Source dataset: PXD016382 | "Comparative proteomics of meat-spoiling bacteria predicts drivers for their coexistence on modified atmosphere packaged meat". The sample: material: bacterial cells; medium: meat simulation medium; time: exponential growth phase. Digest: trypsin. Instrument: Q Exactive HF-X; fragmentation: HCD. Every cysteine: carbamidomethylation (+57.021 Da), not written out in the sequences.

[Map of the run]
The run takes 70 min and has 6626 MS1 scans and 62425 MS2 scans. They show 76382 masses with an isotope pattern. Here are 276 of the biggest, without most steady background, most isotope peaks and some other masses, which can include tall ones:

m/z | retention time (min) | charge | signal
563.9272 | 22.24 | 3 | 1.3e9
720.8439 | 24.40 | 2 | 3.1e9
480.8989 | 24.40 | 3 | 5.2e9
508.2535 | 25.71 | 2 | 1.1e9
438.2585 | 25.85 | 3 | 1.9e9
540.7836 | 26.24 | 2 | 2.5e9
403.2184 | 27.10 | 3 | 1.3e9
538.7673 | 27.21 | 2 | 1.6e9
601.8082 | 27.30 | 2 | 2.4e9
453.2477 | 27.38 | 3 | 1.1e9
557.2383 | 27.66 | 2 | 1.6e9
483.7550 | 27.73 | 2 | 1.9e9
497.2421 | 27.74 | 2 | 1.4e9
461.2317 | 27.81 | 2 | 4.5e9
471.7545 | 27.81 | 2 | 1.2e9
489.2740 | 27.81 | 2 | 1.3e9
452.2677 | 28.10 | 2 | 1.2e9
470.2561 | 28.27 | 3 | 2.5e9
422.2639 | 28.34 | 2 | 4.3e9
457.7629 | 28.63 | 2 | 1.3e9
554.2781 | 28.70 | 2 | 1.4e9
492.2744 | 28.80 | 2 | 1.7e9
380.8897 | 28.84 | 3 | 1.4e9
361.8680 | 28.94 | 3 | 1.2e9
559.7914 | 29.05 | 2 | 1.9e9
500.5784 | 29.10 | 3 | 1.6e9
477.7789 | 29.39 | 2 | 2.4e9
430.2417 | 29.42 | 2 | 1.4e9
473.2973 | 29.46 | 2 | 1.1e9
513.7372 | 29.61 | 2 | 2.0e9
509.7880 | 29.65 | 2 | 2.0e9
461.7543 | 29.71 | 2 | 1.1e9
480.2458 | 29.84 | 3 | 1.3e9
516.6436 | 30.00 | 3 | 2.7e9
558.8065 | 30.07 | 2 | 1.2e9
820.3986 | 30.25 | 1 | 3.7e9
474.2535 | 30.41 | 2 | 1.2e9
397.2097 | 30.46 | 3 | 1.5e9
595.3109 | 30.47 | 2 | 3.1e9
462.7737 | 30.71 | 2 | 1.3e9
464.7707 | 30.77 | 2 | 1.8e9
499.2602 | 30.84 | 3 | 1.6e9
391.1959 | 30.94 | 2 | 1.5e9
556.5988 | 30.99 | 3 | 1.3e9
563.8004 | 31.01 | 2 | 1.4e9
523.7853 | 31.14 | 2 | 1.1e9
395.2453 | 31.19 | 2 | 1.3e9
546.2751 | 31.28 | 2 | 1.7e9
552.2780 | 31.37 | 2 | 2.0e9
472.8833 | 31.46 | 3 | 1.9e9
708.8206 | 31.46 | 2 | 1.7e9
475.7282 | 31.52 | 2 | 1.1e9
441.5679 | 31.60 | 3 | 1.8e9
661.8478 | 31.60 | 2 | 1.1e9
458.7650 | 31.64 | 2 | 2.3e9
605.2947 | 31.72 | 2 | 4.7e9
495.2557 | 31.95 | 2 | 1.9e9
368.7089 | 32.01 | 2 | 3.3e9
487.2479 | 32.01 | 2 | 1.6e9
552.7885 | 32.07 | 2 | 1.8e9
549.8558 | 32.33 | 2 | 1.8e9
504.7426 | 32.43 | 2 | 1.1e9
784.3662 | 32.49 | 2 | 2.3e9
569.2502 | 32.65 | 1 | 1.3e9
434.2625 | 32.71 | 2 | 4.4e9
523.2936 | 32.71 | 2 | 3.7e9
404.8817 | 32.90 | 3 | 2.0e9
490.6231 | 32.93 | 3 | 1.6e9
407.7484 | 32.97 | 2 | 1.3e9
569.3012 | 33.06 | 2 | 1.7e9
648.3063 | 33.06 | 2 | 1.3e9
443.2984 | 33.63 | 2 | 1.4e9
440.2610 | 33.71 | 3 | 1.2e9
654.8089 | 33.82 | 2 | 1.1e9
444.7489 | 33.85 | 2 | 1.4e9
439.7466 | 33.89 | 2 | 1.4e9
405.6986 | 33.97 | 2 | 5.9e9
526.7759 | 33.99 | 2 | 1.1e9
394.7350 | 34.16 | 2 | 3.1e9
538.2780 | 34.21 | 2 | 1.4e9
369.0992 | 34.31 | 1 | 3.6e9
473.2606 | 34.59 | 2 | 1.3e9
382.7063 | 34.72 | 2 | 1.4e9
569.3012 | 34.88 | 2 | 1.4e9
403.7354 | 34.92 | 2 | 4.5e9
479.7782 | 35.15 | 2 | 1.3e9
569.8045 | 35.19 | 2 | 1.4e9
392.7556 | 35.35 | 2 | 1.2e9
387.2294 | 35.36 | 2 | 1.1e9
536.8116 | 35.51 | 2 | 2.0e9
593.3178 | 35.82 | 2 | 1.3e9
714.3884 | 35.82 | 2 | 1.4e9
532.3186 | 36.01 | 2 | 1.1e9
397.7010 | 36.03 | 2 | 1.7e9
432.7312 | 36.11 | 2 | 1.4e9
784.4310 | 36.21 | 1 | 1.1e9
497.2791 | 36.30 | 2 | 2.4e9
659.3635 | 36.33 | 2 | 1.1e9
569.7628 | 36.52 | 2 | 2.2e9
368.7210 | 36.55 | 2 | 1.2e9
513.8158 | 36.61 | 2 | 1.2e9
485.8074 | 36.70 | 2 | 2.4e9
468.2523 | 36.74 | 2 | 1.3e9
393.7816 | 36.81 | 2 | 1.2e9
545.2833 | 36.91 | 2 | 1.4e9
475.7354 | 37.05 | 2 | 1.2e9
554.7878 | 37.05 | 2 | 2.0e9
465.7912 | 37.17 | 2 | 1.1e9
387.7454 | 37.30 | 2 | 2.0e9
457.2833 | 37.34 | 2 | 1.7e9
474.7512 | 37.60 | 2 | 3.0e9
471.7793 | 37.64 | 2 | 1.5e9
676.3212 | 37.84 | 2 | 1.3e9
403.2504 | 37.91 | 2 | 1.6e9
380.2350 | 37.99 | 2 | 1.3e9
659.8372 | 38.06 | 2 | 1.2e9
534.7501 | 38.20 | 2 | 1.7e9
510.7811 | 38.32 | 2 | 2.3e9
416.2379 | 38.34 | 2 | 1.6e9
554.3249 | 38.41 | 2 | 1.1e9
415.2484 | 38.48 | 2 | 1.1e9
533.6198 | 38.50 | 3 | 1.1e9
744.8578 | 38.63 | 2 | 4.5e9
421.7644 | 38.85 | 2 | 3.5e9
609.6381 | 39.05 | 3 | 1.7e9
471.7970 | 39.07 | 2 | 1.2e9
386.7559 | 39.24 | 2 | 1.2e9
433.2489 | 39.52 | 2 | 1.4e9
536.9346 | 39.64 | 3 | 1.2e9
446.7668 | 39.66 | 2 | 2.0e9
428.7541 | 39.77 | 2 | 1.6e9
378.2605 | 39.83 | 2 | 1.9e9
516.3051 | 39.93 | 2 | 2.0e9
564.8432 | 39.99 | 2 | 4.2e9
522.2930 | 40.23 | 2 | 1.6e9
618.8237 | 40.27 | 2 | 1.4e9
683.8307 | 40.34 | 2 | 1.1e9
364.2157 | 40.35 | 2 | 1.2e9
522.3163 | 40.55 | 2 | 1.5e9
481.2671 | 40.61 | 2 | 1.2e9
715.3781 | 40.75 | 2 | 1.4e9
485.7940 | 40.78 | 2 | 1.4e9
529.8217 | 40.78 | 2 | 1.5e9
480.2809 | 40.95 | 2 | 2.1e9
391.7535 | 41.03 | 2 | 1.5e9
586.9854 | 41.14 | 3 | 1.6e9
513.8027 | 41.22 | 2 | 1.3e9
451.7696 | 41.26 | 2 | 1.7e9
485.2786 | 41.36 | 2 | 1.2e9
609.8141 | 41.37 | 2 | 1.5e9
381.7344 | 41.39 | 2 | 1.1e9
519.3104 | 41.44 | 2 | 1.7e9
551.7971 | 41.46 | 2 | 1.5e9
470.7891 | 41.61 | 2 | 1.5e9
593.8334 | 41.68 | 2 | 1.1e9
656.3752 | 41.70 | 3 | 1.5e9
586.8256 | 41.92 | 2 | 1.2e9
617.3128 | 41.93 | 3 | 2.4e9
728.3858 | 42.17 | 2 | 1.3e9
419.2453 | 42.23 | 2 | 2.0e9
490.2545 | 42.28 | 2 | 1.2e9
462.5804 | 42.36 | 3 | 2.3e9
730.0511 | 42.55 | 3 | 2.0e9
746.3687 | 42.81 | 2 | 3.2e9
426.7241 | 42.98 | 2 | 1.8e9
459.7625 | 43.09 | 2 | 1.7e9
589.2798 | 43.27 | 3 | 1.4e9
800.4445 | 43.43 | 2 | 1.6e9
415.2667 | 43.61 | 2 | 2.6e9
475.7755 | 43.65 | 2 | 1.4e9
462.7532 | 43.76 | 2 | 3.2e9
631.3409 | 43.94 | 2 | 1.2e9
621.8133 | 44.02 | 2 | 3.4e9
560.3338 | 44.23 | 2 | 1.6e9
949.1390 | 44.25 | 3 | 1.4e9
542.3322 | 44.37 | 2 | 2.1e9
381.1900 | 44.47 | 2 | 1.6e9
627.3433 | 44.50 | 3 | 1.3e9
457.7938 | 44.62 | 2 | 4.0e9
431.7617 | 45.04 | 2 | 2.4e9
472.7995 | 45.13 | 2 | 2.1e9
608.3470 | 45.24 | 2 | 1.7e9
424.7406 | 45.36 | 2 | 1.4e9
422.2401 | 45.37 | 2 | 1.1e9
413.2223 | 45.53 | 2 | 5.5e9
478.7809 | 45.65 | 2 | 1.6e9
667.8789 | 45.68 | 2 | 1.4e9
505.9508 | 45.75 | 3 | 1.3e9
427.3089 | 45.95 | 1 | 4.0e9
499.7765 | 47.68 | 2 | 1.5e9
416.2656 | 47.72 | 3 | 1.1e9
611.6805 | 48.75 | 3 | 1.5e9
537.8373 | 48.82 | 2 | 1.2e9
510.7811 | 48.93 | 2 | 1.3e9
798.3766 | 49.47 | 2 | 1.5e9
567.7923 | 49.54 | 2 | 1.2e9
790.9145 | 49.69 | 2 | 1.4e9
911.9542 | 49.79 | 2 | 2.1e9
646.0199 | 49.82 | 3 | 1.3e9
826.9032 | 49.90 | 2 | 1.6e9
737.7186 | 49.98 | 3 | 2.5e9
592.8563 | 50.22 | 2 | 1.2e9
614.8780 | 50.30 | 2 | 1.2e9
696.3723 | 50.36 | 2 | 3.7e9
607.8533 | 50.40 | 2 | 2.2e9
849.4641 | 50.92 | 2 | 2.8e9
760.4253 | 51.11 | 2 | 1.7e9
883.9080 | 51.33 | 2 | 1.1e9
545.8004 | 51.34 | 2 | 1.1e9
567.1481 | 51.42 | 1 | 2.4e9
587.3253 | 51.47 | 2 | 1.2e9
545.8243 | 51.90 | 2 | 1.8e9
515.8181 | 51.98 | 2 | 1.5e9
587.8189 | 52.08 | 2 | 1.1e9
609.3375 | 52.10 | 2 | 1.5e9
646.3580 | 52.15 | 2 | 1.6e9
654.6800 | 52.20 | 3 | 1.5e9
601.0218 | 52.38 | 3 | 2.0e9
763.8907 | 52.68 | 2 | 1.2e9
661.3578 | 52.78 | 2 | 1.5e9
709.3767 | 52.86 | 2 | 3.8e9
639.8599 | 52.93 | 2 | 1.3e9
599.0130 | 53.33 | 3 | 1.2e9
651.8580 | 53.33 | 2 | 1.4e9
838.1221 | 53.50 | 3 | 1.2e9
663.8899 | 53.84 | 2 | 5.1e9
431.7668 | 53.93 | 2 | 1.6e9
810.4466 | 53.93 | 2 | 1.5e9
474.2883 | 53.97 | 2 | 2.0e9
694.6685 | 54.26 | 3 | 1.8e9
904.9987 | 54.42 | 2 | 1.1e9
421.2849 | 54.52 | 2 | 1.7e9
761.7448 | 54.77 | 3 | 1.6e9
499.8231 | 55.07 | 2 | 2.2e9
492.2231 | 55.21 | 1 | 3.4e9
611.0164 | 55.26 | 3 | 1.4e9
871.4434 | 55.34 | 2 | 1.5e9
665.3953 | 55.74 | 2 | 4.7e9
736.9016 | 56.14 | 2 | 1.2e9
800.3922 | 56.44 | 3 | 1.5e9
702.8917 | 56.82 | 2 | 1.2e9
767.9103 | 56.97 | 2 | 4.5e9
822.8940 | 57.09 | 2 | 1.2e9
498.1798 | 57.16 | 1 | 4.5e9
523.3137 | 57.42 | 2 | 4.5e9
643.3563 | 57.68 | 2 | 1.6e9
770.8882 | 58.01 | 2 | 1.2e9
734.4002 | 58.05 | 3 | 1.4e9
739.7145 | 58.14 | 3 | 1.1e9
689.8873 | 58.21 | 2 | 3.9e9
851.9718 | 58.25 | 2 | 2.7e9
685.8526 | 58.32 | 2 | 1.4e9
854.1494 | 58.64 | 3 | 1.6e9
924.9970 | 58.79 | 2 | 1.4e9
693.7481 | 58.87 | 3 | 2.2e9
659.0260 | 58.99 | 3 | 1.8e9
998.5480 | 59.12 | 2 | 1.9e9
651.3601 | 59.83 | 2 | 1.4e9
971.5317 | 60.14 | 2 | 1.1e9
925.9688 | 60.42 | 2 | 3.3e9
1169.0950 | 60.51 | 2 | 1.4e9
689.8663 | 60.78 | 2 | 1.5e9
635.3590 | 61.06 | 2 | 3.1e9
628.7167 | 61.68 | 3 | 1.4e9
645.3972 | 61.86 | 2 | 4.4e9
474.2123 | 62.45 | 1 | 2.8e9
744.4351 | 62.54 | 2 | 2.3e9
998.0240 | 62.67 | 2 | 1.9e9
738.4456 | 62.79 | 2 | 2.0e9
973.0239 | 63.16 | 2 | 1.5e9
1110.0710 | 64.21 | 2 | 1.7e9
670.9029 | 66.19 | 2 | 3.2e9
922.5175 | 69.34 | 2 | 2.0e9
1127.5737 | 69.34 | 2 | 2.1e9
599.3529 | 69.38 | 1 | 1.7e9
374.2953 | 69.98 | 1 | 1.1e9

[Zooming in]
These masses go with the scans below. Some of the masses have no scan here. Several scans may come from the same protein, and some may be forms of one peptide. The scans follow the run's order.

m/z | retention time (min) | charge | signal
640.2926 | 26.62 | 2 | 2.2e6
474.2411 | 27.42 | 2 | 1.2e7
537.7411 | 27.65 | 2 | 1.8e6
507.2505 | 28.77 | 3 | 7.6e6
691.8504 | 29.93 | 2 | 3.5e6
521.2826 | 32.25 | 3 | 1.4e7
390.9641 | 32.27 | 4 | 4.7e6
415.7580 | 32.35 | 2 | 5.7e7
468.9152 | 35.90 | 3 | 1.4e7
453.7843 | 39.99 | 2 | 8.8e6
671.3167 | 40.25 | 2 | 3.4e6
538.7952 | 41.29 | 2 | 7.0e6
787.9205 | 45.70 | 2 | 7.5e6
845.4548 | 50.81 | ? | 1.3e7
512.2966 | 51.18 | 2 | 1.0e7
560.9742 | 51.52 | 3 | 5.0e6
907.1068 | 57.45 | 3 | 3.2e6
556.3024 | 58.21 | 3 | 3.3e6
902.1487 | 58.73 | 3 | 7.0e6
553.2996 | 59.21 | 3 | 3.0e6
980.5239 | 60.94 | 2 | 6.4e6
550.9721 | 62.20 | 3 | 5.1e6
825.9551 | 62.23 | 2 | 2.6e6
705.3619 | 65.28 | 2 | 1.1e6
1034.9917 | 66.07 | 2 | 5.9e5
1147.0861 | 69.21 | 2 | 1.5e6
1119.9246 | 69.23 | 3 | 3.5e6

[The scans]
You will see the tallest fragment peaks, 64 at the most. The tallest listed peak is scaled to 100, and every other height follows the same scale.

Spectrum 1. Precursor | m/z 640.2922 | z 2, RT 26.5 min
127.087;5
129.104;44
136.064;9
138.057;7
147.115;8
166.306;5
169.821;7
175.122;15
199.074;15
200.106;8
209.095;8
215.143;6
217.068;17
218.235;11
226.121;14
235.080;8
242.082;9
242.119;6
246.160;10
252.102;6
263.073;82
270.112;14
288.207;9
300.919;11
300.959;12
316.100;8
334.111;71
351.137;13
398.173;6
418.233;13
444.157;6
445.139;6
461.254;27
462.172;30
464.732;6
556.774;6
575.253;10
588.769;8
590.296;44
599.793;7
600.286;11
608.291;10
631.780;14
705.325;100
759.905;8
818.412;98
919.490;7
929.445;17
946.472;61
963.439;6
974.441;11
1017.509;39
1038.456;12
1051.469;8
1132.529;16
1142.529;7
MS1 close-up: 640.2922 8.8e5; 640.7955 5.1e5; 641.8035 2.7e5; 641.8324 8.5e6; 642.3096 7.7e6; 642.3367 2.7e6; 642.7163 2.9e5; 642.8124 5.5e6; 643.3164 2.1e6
Hits:
1. M[+15.9949]DAQLDESQAR | 99%
Source protein: Chromosome partition protein Smc (smc, A0AAW9JV18)
Annotation: 175.122 (y1), 246.160 (y2), 461.254 (y4), 590.296 (y5), 705.325 (y6), 818.412 (y7), 946.472 (y8), 1017.509 (y9), 1132.529 (y10), 263.073 (b2), 334.111 (b3), 462.172 (b4), 575.253 (b5), 929.445 (y8-NH3), 464.732 (y8-H2O++), 199.074 (b2-CH4SO), 270.112 (b3-CH4SO), 316.100 (b3-H2O), 398.173 (b4-CH4SO), 444.157 (b4-H2O), 445.139 (b4-NH3), 235.080 (a2), 608.291 (parent-CH4SO++), 631.780 (parent-NH3++), 200.106 (int(AQ))

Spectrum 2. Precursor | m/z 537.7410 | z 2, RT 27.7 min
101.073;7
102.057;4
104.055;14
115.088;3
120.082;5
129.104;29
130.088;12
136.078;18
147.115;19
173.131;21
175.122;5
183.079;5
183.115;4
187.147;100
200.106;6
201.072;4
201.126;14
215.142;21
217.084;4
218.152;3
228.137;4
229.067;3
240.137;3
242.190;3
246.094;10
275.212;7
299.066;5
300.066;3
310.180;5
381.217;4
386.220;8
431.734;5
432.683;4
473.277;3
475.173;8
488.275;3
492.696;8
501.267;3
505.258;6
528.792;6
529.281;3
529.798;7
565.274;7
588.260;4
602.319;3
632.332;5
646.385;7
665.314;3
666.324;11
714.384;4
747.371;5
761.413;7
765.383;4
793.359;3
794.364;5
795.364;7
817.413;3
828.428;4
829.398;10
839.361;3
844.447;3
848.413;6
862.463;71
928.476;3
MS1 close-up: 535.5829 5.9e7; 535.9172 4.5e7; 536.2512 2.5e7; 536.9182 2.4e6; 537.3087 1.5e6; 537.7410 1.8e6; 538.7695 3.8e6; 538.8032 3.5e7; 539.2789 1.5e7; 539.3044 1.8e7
Hits:
1. MNYTAEM[+15.9949]AK | 99%
Source protein: DNA polymerase III subunit delta (holA, A0AAW9JTY9)
Annotation: 147.115 (y1), 218.152 (y2), 565.274 (y5), 666.324 (y6), 246.094 (b2), 129.104 (y1-H2O), 130.088 (y1-NH3), 201.126 (y2-NH3), 229.067 (b2-NH3), 102.057 (E immonium), 104.055 (M immonium), 136.078 (Y immonium)

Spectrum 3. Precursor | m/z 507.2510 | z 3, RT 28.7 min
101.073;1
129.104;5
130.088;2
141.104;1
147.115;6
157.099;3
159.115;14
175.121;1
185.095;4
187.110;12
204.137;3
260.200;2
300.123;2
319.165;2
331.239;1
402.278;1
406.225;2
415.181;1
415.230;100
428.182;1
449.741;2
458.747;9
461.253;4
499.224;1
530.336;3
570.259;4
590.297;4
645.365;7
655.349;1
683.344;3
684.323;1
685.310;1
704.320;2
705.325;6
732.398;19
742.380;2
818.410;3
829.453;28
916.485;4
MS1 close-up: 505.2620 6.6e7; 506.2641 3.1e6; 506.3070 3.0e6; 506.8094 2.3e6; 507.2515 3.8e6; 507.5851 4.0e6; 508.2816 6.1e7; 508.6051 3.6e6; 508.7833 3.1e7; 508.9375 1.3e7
Against scan 1, this peptide measures about 240.16 Da heavier. The peaks in common include that scan's y1, y4, y5, y6 and y7.
Hits:
1. QKMDAQLDESQAR | 90%
Source protein: Chromosome partition protein Smc (smc, A0AAW9JV18)
Annotation: 175.121 (y1), 461.253 (y4), 590.297 (y5), 705.325 (y6), 818.410 (y7), 684.323 (b6-H2O), 685.310 (b6-NH3), 101.073 (a1)

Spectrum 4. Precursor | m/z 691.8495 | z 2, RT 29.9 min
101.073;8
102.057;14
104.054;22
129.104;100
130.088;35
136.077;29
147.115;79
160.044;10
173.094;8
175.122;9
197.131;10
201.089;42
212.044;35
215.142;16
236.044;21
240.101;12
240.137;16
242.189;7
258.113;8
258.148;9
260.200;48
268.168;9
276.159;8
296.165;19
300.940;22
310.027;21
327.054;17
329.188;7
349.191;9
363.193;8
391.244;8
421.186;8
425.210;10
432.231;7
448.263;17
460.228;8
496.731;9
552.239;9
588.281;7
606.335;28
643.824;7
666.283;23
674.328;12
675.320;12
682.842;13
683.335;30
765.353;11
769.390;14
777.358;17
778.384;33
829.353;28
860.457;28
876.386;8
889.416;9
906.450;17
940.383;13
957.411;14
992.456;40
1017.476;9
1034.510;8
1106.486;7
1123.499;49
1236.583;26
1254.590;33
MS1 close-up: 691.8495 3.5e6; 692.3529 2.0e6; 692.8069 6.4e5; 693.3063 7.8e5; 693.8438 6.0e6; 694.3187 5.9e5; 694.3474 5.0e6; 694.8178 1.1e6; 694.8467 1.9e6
Hits:
1. KGYQQGDSAGMLK | 99%
Source protein: DNA polymerase III subunit delta (holA, A0AAW9JTY9)
Annotation: 147.115 (y1), 260.200 (y2), 391.244 (y3), 448.263 (y4), 606.335 (y6), 778.384 (y8), 906.450 (y9), 1034.510 (y10), 1254.590 (y12), 349.191 (b3), 777.358 (b7), 992.456 (b10), 496.731 (b10++), 1123.499 (b11), 1236.583 (b12), 129.104 (y1-H2O), 130.088 (y1-NH3), 242.189 (y2-H2O), 889.416 (y9-NH3), 1017.476 (y10-NH3), 460.228 (b4-NH3), 588.281 (b5-NH3), 682.842 (parent-H2O++), 683.335 (parent-NH3++), 101.073 (Q immonium), 104.054 (M immonium), 136.077 (Y immonium)

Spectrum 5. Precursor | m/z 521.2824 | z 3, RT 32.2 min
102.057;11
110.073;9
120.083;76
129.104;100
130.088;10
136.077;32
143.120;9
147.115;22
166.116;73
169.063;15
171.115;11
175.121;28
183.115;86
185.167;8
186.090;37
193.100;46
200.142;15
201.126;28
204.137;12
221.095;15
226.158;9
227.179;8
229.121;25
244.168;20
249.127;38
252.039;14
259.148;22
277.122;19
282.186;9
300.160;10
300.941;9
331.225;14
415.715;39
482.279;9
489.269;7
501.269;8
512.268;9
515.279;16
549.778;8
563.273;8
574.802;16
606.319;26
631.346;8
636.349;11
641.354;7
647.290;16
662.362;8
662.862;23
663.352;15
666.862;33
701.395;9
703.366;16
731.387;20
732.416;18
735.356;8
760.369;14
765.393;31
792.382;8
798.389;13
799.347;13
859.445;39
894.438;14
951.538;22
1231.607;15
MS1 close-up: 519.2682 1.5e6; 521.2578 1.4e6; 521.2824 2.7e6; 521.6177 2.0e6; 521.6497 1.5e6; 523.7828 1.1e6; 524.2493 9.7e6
Hits:
1. VEAIFNSKPEDRR picked at isotope +1 | 99%
Source protein: Chromosome partition protein Smc (smc, A0AAW9JV18)
Annotation: 175.121 (y1), 331.225 (y2), 166.116 (y2++), 501.269 (y8++), 574.802 (y9++), 631.346 (y10++), 666.862 (y11++), 731.387 (y12++), 229.121 (b2), 300.160 (b3), 201.126 (a2), 515.279 (parent-NH3+++), 102.057 (E immonium), 120.083 (F immonium)

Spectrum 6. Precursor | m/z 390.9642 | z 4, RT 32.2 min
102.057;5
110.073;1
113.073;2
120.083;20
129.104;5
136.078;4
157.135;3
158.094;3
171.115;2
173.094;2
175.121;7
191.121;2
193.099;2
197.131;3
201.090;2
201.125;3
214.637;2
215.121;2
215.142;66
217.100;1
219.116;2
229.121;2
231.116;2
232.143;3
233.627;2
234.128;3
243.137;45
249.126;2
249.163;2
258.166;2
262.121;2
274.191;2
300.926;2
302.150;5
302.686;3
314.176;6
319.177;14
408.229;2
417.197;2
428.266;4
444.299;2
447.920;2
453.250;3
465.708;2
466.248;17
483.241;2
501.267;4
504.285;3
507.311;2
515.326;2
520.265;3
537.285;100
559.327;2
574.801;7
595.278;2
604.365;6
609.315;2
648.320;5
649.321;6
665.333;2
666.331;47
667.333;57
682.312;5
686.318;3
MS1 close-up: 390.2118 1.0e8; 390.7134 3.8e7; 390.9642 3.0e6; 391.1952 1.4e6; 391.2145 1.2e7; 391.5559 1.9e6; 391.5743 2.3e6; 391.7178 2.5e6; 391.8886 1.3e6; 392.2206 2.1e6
Hits:
1. VEAIFNSKPEDRR | 90%
Source protein: Chromosome partition protein Smc (smc, A0AAW9JV18)
Annotation: 175.121 (y1), 501.267 (y8++), 574.801 (y9++), 229.121 (b2), 158.094 (y1-NH3), 201.125 (a2), 120.083 (F immonium)

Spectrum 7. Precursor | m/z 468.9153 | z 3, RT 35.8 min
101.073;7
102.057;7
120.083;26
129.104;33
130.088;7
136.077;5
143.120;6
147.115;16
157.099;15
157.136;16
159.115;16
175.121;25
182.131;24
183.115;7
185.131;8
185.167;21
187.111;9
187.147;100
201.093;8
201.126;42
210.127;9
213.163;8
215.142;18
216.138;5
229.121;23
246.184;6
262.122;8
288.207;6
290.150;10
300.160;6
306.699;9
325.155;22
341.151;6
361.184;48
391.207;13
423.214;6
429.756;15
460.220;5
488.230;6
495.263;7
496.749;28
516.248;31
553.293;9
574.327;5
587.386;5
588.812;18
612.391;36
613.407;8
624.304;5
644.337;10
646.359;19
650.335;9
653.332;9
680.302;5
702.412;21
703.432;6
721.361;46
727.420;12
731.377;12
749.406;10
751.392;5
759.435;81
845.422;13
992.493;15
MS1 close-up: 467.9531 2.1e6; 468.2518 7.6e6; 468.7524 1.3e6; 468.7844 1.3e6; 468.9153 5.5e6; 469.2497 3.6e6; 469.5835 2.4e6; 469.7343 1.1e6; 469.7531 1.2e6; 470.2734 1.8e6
Relative to scan 6, the neutral mass is about 156.10 Da lighter. The peaks in common include scan 6's b2 and y1. Shifted by that mass, divided by the ion's charge: that scan's y8++ to 423.214 (y7++ here), y9++ to 496.749 (y8++ here).
Hits:
1. VEAIFNSKPEDR | 99%
Source protein: Chromosome partition protein Smc (smc, A0AAW9JV18)
Annotation: 175.121 (y1), 290.150 (y2), 516.248 (y4), 731.377 (y6), 845.422 (y7), 423.214 (y7++), 992.493 (y8), 496.749 (y8++), 553.293 (y9++), 588.812 (y10++), 653.332 (y11++), 229.121 (b2), 300.160 (b3), 201.093 (y3-H2O++), 201.126 (a2), 102.057 (E immonium), 120.083 (F immonium)

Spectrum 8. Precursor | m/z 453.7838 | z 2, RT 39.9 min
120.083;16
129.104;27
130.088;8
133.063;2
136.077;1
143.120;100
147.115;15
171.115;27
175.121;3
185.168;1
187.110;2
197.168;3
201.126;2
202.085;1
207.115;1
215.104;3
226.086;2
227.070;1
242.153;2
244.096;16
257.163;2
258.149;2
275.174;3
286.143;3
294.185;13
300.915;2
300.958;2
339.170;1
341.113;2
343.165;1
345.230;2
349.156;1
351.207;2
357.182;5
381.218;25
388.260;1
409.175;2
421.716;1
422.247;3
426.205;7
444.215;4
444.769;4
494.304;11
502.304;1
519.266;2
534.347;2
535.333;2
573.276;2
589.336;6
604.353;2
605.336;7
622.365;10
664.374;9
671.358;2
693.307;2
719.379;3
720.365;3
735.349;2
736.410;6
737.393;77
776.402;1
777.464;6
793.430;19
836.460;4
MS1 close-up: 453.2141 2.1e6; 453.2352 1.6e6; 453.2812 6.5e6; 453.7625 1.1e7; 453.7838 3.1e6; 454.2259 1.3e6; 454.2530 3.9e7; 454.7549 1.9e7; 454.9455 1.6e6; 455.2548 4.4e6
Hits:
1. KIEIAGFK picked at isotope +1 | 98%
Source protein: Chromosome partition protein Smc (smc, A0AAW9JV18)
Annotation: 147.115 (y1), 294.185 (y2), 351.207 (y3), 422.247 (y4), 535.333 (y5), 664.374 (y6), 777.464 (y7), 129.104 (y1-H2O), 130.088 (y1-NH3), 444.769 (parent-NH3++), 120.083 (F immonium)

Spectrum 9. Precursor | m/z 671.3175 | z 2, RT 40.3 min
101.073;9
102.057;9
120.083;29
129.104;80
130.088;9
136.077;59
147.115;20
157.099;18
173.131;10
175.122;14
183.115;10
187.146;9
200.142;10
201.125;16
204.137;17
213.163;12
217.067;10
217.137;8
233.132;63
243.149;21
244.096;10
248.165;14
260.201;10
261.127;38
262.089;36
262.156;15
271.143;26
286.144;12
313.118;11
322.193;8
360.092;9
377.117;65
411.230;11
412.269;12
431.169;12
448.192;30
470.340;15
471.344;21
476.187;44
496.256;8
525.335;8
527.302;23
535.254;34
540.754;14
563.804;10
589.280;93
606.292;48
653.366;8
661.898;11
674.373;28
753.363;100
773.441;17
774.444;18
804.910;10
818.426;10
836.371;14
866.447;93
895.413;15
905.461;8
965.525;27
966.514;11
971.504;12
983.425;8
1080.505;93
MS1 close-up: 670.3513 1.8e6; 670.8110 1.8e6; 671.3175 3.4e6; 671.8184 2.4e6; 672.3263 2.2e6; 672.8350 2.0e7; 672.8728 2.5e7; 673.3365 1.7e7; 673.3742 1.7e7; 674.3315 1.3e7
Hits:
1. M[+15.9949]NDVIFAGSESR | 99%
Source protein: Chromosome partition protein Smc (smc, A0AAW9JV18)
Annotation: 175.122 (y1), 262.156 (y2), 535.254 (y5), 606.292 (y6), 753.363 (y7), 866.447 (y8), 965.525 (y9), 262.089 (b2), 377.117 (b3), 476.187 (b4), 589.280 (y11-NH3++), 313.118 (b3-CH4SO), 360.092 (b3-NH3), 448.192 (a4), 102.057 (E immonium), 120.083 (F immonium)

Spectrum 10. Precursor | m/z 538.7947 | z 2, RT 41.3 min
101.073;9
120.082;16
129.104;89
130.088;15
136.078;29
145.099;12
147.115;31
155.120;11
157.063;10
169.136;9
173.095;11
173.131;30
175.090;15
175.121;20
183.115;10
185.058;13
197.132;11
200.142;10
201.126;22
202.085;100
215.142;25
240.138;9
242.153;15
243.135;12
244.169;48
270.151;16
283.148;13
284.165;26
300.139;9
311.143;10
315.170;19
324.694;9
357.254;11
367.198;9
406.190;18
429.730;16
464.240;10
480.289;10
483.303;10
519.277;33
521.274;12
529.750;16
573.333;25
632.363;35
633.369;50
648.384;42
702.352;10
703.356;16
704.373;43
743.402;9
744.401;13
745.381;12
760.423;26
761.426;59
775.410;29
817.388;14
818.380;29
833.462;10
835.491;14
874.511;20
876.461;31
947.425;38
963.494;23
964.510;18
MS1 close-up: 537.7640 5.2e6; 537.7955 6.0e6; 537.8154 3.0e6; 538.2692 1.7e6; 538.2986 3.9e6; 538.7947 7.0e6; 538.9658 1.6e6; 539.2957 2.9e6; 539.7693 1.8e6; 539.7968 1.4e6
Hits:
1. LSTAMSELPK | 99%
Source protein: DNA polymerase III subunit delta (holA, A0AAW9JTY9)
Annotation: 147.115 (y1), 244.169 (y2), 357.254 (y3), 573.333 (y5), 704.373 (y6), 775.410 (y7), 876.461 (y8), 963.494 (y9), 201.126 (b2), 129.104 (y1-H2O), 130.088 (y1-NH3), 429.730 (y8-H2O++), 183.115 (b2-H2O), 284.165 (b3-H2O), 173.131 (a2)
Likely interfering peptide: SNIQLICAR/2 at m/z 537.80, with 175.121 (y1), 202.085 (b2), 315.170 (b3), 406.190 (y3), 519.277 (y4), 632.363 (y5), 760.423 (y6)

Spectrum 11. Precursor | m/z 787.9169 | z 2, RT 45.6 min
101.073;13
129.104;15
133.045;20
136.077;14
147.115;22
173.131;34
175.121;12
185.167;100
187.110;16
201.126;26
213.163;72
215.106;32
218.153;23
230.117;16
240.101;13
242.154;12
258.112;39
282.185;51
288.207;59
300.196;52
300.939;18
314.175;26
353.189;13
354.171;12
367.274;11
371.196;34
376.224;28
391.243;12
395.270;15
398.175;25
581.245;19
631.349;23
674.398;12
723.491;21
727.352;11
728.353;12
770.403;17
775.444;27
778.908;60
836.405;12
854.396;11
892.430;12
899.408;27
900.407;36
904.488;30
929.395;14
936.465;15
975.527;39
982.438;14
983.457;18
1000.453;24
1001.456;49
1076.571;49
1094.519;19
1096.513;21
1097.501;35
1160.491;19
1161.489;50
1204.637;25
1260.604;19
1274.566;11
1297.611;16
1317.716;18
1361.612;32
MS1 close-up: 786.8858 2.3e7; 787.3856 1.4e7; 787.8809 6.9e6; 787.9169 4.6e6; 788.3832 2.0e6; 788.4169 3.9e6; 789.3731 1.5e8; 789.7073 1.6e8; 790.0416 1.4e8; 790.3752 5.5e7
Hits:
1. QELQTAETTVADLR | 99%
Source protein: Chromosome partition protein Smc (smc, A0AAW9JV18)
Annotation: 175.121 (y1), 288.207 (y2), 674.398 (y6), 775.444 (y7), 904.488 (y8), 975.527 (y9), 1076.571 (y10), 1204.637 (y11), 1317.716 (y12), 258.112 (b2), 371.196 (b3), 240.101 (b2-H2O), 353.189 (b3-H2O), 354.171 (b3-NH3), 101.073 (a1), 230.117 (a2), 778.908 (parent-H2O++)

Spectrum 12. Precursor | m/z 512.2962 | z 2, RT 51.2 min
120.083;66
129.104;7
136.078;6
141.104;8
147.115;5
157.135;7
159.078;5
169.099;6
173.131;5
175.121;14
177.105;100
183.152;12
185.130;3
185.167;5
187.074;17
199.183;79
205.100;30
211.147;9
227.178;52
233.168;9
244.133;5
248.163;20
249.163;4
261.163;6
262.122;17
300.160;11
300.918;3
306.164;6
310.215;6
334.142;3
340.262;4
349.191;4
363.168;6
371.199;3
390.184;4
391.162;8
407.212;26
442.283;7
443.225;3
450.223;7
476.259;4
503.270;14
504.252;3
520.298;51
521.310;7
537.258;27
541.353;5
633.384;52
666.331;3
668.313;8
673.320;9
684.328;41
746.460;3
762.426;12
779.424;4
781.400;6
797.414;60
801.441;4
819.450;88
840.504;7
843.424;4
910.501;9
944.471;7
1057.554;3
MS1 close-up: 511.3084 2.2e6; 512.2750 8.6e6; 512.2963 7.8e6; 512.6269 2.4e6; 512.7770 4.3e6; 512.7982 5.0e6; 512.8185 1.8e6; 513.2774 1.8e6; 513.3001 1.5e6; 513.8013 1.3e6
Hits:
1. LLLFSSDTK | 99%
Source protein: DNA polymerase III subunit delta (holA, A0AAW9JTY9)
Annotation: 147.115 (y1), 248.163 (y2), 450.223 (y4), 537.258 (y5), 684.328 (y6), 797.414 (y7), 910.501 (y8), 227.178 (b2), 340.262 (b3), 129.104 (y1-H2O), 199.183 (a2), 120.083 (F immonium)
Likely interfering peptide: GFGEIITMR/2 at m/z 512.27, with 175.121 (y1), 205.100 (b2), 262.122 (b3), 306.164 (y2), 407.212 (y3), 504.252 (b5), 520.298 (y4), 633.384 (y5), 762.426 (y6), 819.450 (y7)

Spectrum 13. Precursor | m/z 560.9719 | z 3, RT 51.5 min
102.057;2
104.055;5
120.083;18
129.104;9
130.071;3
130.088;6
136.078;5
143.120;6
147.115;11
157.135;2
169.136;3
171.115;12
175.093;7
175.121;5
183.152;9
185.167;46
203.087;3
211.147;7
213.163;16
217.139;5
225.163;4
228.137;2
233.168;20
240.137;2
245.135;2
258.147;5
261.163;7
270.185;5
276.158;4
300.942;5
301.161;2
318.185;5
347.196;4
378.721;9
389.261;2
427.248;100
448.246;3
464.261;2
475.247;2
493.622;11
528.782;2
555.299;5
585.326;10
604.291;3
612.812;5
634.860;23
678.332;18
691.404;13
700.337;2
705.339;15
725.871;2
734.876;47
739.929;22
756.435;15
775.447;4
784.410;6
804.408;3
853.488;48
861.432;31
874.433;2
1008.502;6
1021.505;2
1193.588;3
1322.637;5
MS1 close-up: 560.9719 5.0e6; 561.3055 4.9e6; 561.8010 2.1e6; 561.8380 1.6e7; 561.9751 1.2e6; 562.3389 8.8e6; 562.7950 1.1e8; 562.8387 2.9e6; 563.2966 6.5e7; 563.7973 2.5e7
Hits:
1. LVIMDRPNFFTAEK | 99%
Source protein: DNA polymerase III subunit delta (holA, A0AAW9JTY9)
Annotation: 147.115 (y1), 276.158 (y2), 347.196 (y3), 448.246 (y4), 555.299 (y9++), 612.812 (y10++), 678.332 (y11++), 734.876 (y12++), 784.410 (y13++), 213.163 (b2), 129.104 (y1-H2O), 130.088 (y1-NH3), 258.147 (y2-H2O), 130.071 (y2-NH3++), 725.871 (y12-H2O++), 185.167 (a2), 102.057 (E immonium), 104.055 (M immonium), 120.083 (F immonium)

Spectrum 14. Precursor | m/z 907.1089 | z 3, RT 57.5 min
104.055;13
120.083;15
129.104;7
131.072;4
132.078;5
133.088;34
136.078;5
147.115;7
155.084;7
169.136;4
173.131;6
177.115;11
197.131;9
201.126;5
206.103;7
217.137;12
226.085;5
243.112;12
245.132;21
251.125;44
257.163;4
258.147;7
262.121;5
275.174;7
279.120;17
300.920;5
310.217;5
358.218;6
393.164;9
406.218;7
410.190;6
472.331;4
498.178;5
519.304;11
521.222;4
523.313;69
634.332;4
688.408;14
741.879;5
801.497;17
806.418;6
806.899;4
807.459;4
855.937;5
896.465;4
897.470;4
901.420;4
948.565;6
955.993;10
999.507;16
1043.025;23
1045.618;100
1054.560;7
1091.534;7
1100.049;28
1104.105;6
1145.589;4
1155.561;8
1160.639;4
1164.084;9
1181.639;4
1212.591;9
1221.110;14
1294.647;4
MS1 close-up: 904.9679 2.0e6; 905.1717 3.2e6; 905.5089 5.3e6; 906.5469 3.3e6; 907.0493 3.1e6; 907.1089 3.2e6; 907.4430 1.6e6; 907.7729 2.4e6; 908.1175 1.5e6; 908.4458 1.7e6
Hits:
1. MFNQNSSVTVESLRDDYVDLMQK | 99%
Source protein: Chromosome partition protein Smc (smc, A0AAW9JV18)
Annotation: 147.115 (y1), 275.174 (y2), 406.218 (y3), 519.304 (y4), 634.332 (y5), 896.465 (y7), 741.879 (y12++), 855.937 (y14++), 955.993 (y16++), 999.507 (y17++), 1043.025 (y18++), 1100.049 (y19++), 1164.084 (y20++), 1221.110 (y21++), 1294.647 (y22++), 279.120 (b2), 393.164 (b3), 521.222 (b4), 129.104 (y1-H2O), 257.163 (y2-H2O), 258.147 (y2-NH3), 1091.534 (y19-NH3++), 1155.561 (y20-NH3++), 1212.591 (y21-NH3++), 251.125 (a2), 104.055 (M immonium), 120.083 (F immonium), 136.078 (Y immonium), 897.470 (y7 isotope)

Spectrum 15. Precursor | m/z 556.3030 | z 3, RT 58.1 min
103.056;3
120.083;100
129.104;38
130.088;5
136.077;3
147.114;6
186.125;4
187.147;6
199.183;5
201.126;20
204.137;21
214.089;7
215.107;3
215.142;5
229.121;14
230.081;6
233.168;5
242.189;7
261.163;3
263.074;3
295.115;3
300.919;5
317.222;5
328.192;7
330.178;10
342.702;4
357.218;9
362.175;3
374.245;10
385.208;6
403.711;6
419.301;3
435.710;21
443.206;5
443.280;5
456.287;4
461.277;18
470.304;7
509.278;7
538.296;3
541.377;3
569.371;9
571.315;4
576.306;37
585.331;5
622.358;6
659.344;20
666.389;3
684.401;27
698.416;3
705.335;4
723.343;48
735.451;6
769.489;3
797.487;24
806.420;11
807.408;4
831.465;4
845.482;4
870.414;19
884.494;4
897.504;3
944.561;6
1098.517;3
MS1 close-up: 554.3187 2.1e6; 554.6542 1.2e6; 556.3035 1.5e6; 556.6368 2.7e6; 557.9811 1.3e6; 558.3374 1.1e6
Hits:
1. LKDIVDLFM[+15.9949]DSGLGK | 99%
Source protein: Chromosome partition protein Smc (smc, A0AAW9JV18)
Annotation: 147.114 (y1), 204.137 (y2), 317.222 (y3), 374.245 (y4), 461.277 (y5), 576.306 (y6), 723.343 (y7), 362.175 (y7++), 870.414 (y8), 435.710 (y8++), 1098.517 (y10), 242.189 (b2), 357.218 (b3), 470.304 (b4), 569.371 (b5), 684.401 (b6), 342.702 (b6++), 797.487 (b7), 944.561 (b8), 129.104 (y1-H2O), 130.088 (y1-NH3), 186.125 (y2-H2O), 659.344 (y7-CH4SO), 705.335 (y7-H2O), 330.178 (y7-CH4SO++), 806.420 (y8-CH4SO), 403.711 (y8-CH4SO++), 666.389 (b6-H2O), 541.377 (a5), 769.489 (a7), 201.126 (int(DI-CO)), 215.107 (int(VD)), 229.121 (int(DI)), 233.168 (int(LF-CO)), 261.163 (int(LF)), 263.074 (int(M[+15.9949]D)), 295.115 (int(FM[+15.9949])), 328.192 (int(DIV)), 456.287 (int(KDIV)), 120.083 (F immonium)

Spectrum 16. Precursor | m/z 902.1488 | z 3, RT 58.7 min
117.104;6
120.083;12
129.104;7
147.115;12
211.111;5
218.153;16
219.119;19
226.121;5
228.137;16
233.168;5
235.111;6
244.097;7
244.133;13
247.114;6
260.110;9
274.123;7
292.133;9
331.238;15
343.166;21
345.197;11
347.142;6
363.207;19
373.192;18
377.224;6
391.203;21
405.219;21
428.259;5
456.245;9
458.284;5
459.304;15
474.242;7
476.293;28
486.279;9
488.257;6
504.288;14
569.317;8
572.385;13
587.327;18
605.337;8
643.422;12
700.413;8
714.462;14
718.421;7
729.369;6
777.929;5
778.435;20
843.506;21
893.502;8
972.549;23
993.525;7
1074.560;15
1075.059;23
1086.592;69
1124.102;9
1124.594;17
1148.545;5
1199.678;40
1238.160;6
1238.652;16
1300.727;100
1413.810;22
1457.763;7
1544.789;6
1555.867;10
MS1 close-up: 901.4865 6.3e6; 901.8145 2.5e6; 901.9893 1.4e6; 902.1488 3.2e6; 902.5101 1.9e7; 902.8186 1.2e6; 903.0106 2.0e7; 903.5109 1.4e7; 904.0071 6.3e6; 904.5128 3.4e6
Hits:
1. VQDIVYELEDQIEPLREQSSIAK picked at isotope +2 | 85%
Source protein: Chromosome partition protein Smc (smc, A0AAW9JV18)
Annotation: 147.115 (y1), 218.153 (y2), 331.238 (y3), 1074.560 (y18++), 1124.102 (y19++), 1238.160 (y21++), 228.137 (b2), 343.166 (b3), 129.104 (y1-H2O), 373.192 (y7-NH3++), 211.111 (b2-NH3), 1075.059 (y18++ isotope), 1124.594 (y19++ isotope), 1238.652 (y21++ isotope)

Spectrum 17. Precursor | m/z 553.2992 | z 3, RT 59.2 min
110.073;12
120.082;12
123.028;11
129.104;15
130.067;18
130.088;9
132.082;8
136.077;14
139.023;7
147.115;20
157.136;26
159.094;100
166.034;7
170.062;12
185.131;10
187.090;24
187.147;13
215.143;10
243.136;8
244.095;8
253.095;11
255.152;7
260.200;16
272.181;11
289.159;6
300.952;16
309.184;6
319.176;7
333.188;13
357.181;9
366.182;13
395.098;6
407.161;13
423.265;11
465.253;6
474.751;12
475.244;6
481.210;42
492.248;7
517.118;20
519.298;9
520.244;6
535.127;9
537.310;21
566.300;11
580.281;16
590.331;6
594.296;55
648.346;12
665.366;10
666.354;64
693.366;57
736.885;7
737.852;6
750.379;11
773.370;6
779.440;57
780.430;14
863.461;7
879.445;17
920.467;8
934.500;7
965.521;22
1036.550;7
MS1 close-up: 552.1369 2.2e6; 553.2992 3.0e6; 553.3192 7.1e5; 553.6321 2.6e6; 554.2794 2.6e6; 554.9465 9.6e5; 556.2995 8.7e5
Hits:
1. IDHDLVWLENYLK | 99%
Source protein: DNA polymerase III subunit delta (holA, A0AAW9JTY9)
Annotation: 147.115 (y1), 260.200 (y2), 423.265 (y3), 537.310 (y4), 666.354 (y5), 779.440 (y6), 965.521 (y7), 366.182 (b3), 481.210 (b4), 594.296 (b5), 693.366 (b6), 879.445 (b7), 129.104 (y1-H2O), 130.088 (y1-NH3), 519.298 (y4-H2O), 648.346 (y5-H2O), 474.751 (y7-NH3++), 566.300 (a5), 665.366 (a6), 215.143 (int(LE-CO)), 243.136 (int(LE)), 244.095 (int(EN)), 253.095 (int(DH)), 357.181 (int(LEN)), 407.161 (int(ENY)), 465.253 (int(HDLV)), 520.244 (int(LENY)), 110.073 (H immonium), 136.077 (Y immonium), 159.094 (W immonium)

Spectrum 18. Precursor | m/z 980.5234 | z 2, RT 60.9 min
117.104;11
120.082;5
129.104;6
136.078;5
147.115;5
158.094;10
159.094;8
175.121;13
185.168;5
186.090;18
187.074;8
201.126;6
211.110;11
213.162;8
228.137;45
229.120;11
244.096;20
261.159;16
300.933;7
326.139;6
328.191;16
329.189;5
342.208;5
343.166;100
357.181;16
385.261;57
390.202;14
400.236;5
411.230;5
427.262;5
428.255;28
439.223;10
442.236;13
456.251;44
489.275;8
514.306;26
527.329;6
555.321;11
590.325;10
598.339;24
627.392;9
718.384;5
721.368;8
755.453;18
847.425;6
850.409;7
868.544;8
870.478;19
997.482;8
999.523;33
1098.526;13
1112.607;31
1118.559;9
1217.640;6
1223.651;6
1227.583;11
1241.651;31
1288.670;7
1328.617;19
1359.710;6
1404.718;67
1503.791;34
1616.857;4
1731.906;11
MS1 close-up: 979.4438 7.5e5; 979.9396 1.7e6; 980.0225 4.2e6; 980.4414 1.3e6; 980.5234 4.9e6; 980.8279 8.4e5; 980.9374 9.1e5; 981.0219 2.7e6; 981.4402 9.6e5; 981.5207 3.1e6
Hits:
1. VQDIVYELEDQIEPLR picked at isotope +1 | 99%
Source protein: Chromosome partition protein Smc (smc, A0AAW9JV18)
Annotation: 175.121 (y1), 385.261 (y3), 514.306 (y4), 627.392 (y5), 755.453 (y6), 870.478 (y7), 999.523 (y8), 1112.607 (y9), 1241.651 (y10), 1404.718 (y11), 1503.791 (y12), 1731.906 (y14), 228.137 (b2), 343.166 (b3), 456.251 (b4), 555.321 (b5), 718.384 (b6), 847.425 (b7), 158.094 (y1-NH3), 1223.651 (y10-H2O), 211.110 (b2-NH3), 326.139 (b3-NH3), 439.223 (b4-NH3), 428.255 (a4), 527.329 (a5), 185.168 (int(IV-CO)), 201.126 (int(DI-CO)), 213.162 (int(IV)), 229.120 (int(DI)), 244.096 (int(QD)), 328.191 (int(DIV)), 357.181 (int(QDI)), 136.078 (Y immonium)

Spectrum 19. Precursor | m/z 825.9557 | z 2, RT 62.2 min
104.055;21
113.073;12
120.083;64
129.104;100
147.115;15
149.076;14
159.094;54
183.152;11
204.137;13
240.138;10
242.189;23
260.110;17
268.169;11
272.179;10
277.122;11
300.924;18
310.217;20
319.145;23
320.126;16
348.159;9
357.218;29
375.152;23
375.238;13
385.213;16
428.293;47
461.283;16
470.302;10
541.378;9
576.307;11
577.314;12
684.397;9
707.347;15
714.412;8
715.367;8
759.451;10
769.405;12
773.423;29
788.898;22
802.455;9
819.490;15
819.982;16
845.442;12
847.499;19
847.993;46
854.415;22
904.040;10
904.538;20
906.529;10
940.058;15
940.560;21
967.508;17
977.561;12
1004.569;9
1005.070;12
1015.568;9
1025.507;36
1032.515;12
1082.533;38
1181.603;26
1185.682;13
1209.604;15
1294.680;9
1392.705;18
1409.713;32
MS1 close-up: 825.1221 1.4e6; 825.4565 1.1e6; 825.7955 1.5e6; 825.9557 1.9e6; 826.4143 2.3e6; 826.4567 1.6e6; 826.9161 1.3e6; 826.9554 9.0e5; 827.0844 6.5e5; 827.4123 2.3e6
Compared with scan 15, this peptide measures about 15.99 Da lighter. Recurring here: scan 15's b2, b3, b4, b6, y1, y2, y5 and y6. Moved by the same mass: scan 15's y7 to 707.347, y8 to 854.415, y10 to 1082.533.
Hits:
1. LKDIVDLFMDSGLGK | 99%
Source protein: Chromosome partition protein Smc (smc, A0AAW9JV18)
Annotation: 147.115 (y1), 204.137 (y2), 461.283 (y5), 576.307 (y6), 707.347 (y7), 854.415 (y8), 967.508 (y9), 1082.533 (y10), 1181.603 (y11), 1294.680 (y12), 1409.713 (y13), 769.405 (y14++), 242.189 (b2), 357.218 (b3), 470.302 (b4), 684.397 (b6), 129.104 (y1-H2O), 1392.705 (y13-NH3), 104.055 (M immonium), 120.083 (F immonium)
Likely interfering peptide: FGNFEAIGPILQGLNKPVSDLSR/3 at m/z 824.79, with 319.145 (b3), 375.238 (y3), 773.423 (y7), 1015.568 (y9)

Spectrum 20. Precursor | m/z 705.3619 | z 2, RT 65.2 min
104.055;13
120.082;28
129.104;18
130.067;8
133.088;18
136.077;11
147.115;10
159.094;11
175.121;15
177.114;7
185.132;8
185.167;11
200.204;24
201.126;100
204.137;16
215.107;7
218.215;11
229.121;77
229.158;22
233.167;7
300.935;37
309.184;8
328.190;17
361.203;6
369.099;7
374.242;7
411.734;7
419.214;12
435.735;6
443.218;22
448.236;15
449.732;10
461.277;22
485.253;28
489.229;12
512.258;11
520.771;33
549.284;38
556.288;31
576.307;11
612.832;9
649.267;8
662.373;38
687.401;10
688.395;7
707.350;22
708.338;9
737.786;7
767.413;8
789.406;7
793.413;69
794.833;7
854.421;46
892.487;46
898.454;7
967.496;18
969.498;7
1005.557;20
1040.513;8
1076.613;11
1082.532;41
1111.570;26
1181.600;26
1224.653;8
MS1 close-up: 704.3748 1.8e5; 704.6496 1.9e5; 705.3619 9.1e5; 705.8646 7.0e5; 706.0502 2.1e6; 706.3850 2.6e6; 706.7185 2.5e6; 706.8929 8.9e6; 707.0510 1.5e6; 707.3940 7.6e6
Relative to scan 19, the neutral mass is about 241.19 Da lighter. The peaks in common include scan 19's y2, y5, y6, y7, y8, y9, y10 and y11. Shifted by that mass: scan 19's b4 to 229.121 (b2 here), b6 to 443.218 (b4 here).
Hits:
1. DIVDLFMDSGLGK | 99%
Source protein: Chromosome partition protein Smc (smc, A0AAW9JV18)
Annotation: 147.115 (y1), 204.137 (y2), 374.242 (y4), 461.277 (y5), 576.307 (y6), 707.350 (y7), 854.421 (y8), 967.496 (y9), 1082.532 (y10), 1181.600 (y11), 229.121 (b2), 328.190 (b3), 443.218 (b4), 129.104 (y1-H2O), 201.126 (a2), 215.107 (int(VD)), 104.055 (M immonium), 120.082 (F immonium)

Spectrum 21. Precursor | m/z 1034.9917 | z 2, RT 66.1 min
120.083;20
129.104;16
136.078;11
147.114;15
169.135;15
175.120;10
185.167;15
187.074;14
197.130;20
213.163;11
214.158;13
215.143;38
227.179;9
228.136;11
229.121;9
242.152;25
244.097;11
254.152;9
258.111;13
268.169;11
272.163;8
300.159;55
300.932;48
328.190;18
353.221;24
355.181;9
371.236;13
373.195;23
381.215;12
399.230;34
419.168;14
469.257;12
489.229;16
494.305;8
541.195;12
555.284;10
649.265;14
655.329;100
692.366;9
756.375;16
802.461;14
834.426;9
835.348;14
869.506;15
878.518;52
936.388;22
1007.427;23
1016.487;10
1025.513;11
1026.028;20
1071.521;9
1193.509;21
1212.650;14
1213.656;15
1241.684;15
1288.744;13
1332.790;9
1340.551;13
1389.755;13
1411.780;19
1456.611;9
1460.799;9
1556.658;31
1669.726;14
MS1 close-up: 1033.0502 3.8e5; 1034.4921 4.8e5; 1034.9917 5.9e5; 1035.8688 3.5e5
Hits: no peptide assigned

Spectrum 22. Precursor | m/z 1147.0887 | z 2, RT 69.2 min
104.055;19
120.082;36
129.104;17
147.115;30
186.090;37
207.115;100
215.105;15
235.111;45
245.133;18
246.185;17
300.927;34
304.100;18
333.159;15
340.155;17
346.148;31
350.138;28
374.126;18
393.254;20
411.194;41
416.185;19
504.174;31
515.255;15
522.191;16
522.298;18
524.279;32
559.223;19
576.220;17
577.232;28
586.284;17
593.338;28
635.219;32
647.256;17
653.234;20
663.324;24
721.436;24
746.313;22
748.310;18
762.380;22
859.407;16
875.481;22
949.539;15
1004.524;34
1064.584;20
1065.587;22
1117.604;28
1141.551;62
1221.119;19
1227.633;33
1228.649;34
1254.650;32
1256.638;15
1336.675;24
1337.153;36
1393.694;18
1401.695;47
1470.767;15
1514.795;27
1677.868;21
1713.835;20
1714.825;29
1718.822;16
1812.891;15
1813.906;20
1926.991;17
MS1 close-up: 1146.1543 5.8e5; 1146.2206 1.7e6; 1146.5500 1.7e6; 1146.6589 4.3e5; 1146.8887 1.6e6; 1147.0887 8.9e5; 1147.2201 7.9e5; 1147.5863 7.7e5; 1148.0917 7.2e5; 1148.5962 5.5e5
Hits:
1. GQFSPVYLFLGTESYLADSAK | 90%
Source protein: DNA polymerase III subunit delta (holA, A0AAW9JTY9)
Annotation: 147.115 (y1), 1141.551 (y11), 1514.795 (y14), 1677.868 (y15), 186.090 (b2), 333.159 (b3), 129.104 (y1-H2O), 120.082 (F immonium)
Likely interfering peptide: SFDNGMICASEQAVIVDEEIYDEVKAEFVK/3 at m/z 1145.89, with 235.111 (b2), 246.185 (y2), 350.138 (b3), 393.254 (y3), 522.298 (y4), 593.338 (y5), 721.436 (y6), 1227.633 (y10), 1713.835 (y14)

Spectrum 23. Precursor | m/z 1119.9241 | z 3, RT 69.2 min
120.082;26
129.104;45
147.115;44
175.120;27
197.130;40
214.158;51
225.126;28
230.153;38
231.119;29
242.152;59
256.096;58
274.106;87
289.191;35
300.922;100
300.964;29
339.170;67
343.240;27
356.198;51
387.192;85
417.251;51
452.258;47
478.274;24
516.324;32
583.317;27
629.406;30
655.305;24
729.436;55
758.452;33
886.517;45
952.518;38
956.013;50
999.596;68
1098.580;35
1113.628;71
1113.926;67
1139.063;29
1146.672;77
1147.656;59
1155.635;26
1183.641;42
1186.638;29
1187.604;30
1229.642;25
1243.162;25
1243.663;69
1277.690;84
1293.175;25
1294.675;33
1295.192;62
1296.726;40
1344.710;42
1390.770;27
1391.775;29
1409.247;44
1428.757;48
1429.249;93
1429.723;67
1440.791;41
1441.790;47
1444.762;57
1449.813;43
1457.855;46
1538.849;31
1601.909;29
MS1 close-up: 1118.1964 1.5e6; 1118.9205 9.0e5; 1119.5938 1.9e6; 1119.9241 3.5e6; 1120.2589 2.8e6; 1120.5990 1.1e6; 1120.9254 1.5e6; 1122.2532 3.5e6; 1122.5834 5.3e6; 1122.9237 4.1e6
Hits:
1. QLNLAEVTLVLENEDHFLPLDFSEISITR picked at isotope +2 | 30%
2. Q[+0.9840]LNLAEVTLVLENEDHFLPLDFSEISITR picked at isotope +1 | 25%
3. QLN[+0.9840]LAEVTLVLENEDHFLPLDFSEISITR picked at isotope +1 | 20%
4. QLNLAEVTLVLEN[+0.9840]EDHFLPLDFSEISITR picked at isotope +1 | 10%
Either deamidation, or the instrument picked a heavier isotope.
Source protein: Chromosome partition protein Smc (smc, A0AAW9JV18)
Annotation under the best match: 175.120 (y1), 952.518 (y8), 1277.690 (y11), 1390.770 (y12), 1187.604 (y20++), 1294.675 (y22++), 242.152 (b2), 356.198 (b3), 225.126 (b2-NH3), 339.170 (b3-NH3), 452.258 (b4-NH3), 214.158 (a2), 120.082 (F immonium), 1391.775 (y12 isotope)

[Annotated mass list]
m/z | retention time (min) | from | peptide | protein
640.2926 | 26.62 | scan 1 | M[+15.9949]DAQLDESQAR | smc
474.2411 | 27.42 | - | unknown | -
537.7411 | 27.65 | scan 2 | MNYTAEM[+15.9949]AK | holA
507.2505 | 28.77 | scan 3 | QKMDAQLDESQAR | smc
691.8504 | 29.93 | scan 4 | KGYQQGDSAGMLK | holA
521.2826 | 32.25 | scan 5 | VEAIFNSKPEDRR picked at isotope +1 | smc
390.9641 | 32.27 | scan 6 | VEAIFNSKPEDRR | smc
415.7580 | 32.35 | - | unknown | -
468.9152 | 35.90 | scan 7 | VEAIFNSKPEDR | smc
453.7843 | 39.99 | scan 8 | KIEIAGFK picked at isotope +1 | smc
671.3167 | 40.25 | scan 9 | M[+15.9949]NDVIFAGSESR | smc
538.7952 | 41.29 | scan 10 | LSTAMSELPK | holA
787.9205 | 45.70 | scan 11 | QELQTAETTVADLR | smc
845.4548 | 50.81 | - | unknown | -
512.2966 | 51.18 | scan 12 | LLLFSSDTK | holA
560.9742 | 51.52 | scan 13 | LVIMDRPNFFTAEK | holA
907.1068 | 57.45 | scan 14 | MFNQNSSVTVESLRDDYVDLMQK | smc
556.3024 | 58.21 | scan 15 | LKDIVDLFM[+15.9949]DSGLGK | smc
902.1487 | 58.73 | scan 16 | VQDIVYELEDQIEPLREQSSIAK picked at isotope +2 | smc
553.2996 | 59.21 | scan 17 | IDHDLVWLENYLK | holA
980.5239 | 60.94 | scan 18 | VQDIVYELEDQIEPLR picked at isotope +1 | smc
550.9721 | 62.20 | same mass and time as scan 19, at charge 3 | LKDIVDLFMDSGLGK | smc
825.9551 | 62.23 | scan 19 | LKDIVDLFMDSGLGK | smc
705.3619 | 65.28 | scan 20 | DIVDLFMDSGLGK | smc
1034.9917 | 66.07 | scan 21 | unknown | -
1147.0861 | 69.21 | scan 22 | GQFSPVYLFLGTESYLADSAK | holA
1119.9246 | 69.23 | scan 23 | QLNLAEVTLVLENEDHFLPLDFSEISITR picked at isotope +2 (uncertain) | smc

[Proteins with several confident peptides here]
- Scans 1, 3, 5, 6, 7, 8, 9, 11, 14, 15, 16, 18, 19, 20 and 23: 13 peptides of Chromosome partition protein Smc (smc, A0AAW9JV18). These scans cover residues 5-12, 61-72, 74-102, 121-135, 146-158, 191-213, 260-273, 277-289 and 369-391 of its 1190 residues.
- Scans 2, 4, 10, 12, 13, 17 and 22: 7 peptides of DNA polymerase III subunit delta (holA, A0AAW9JTY9). These scans cover residues 1-9, 13-33, 78-91, 96-108, 183-201 and 272-284 of its 341 residues.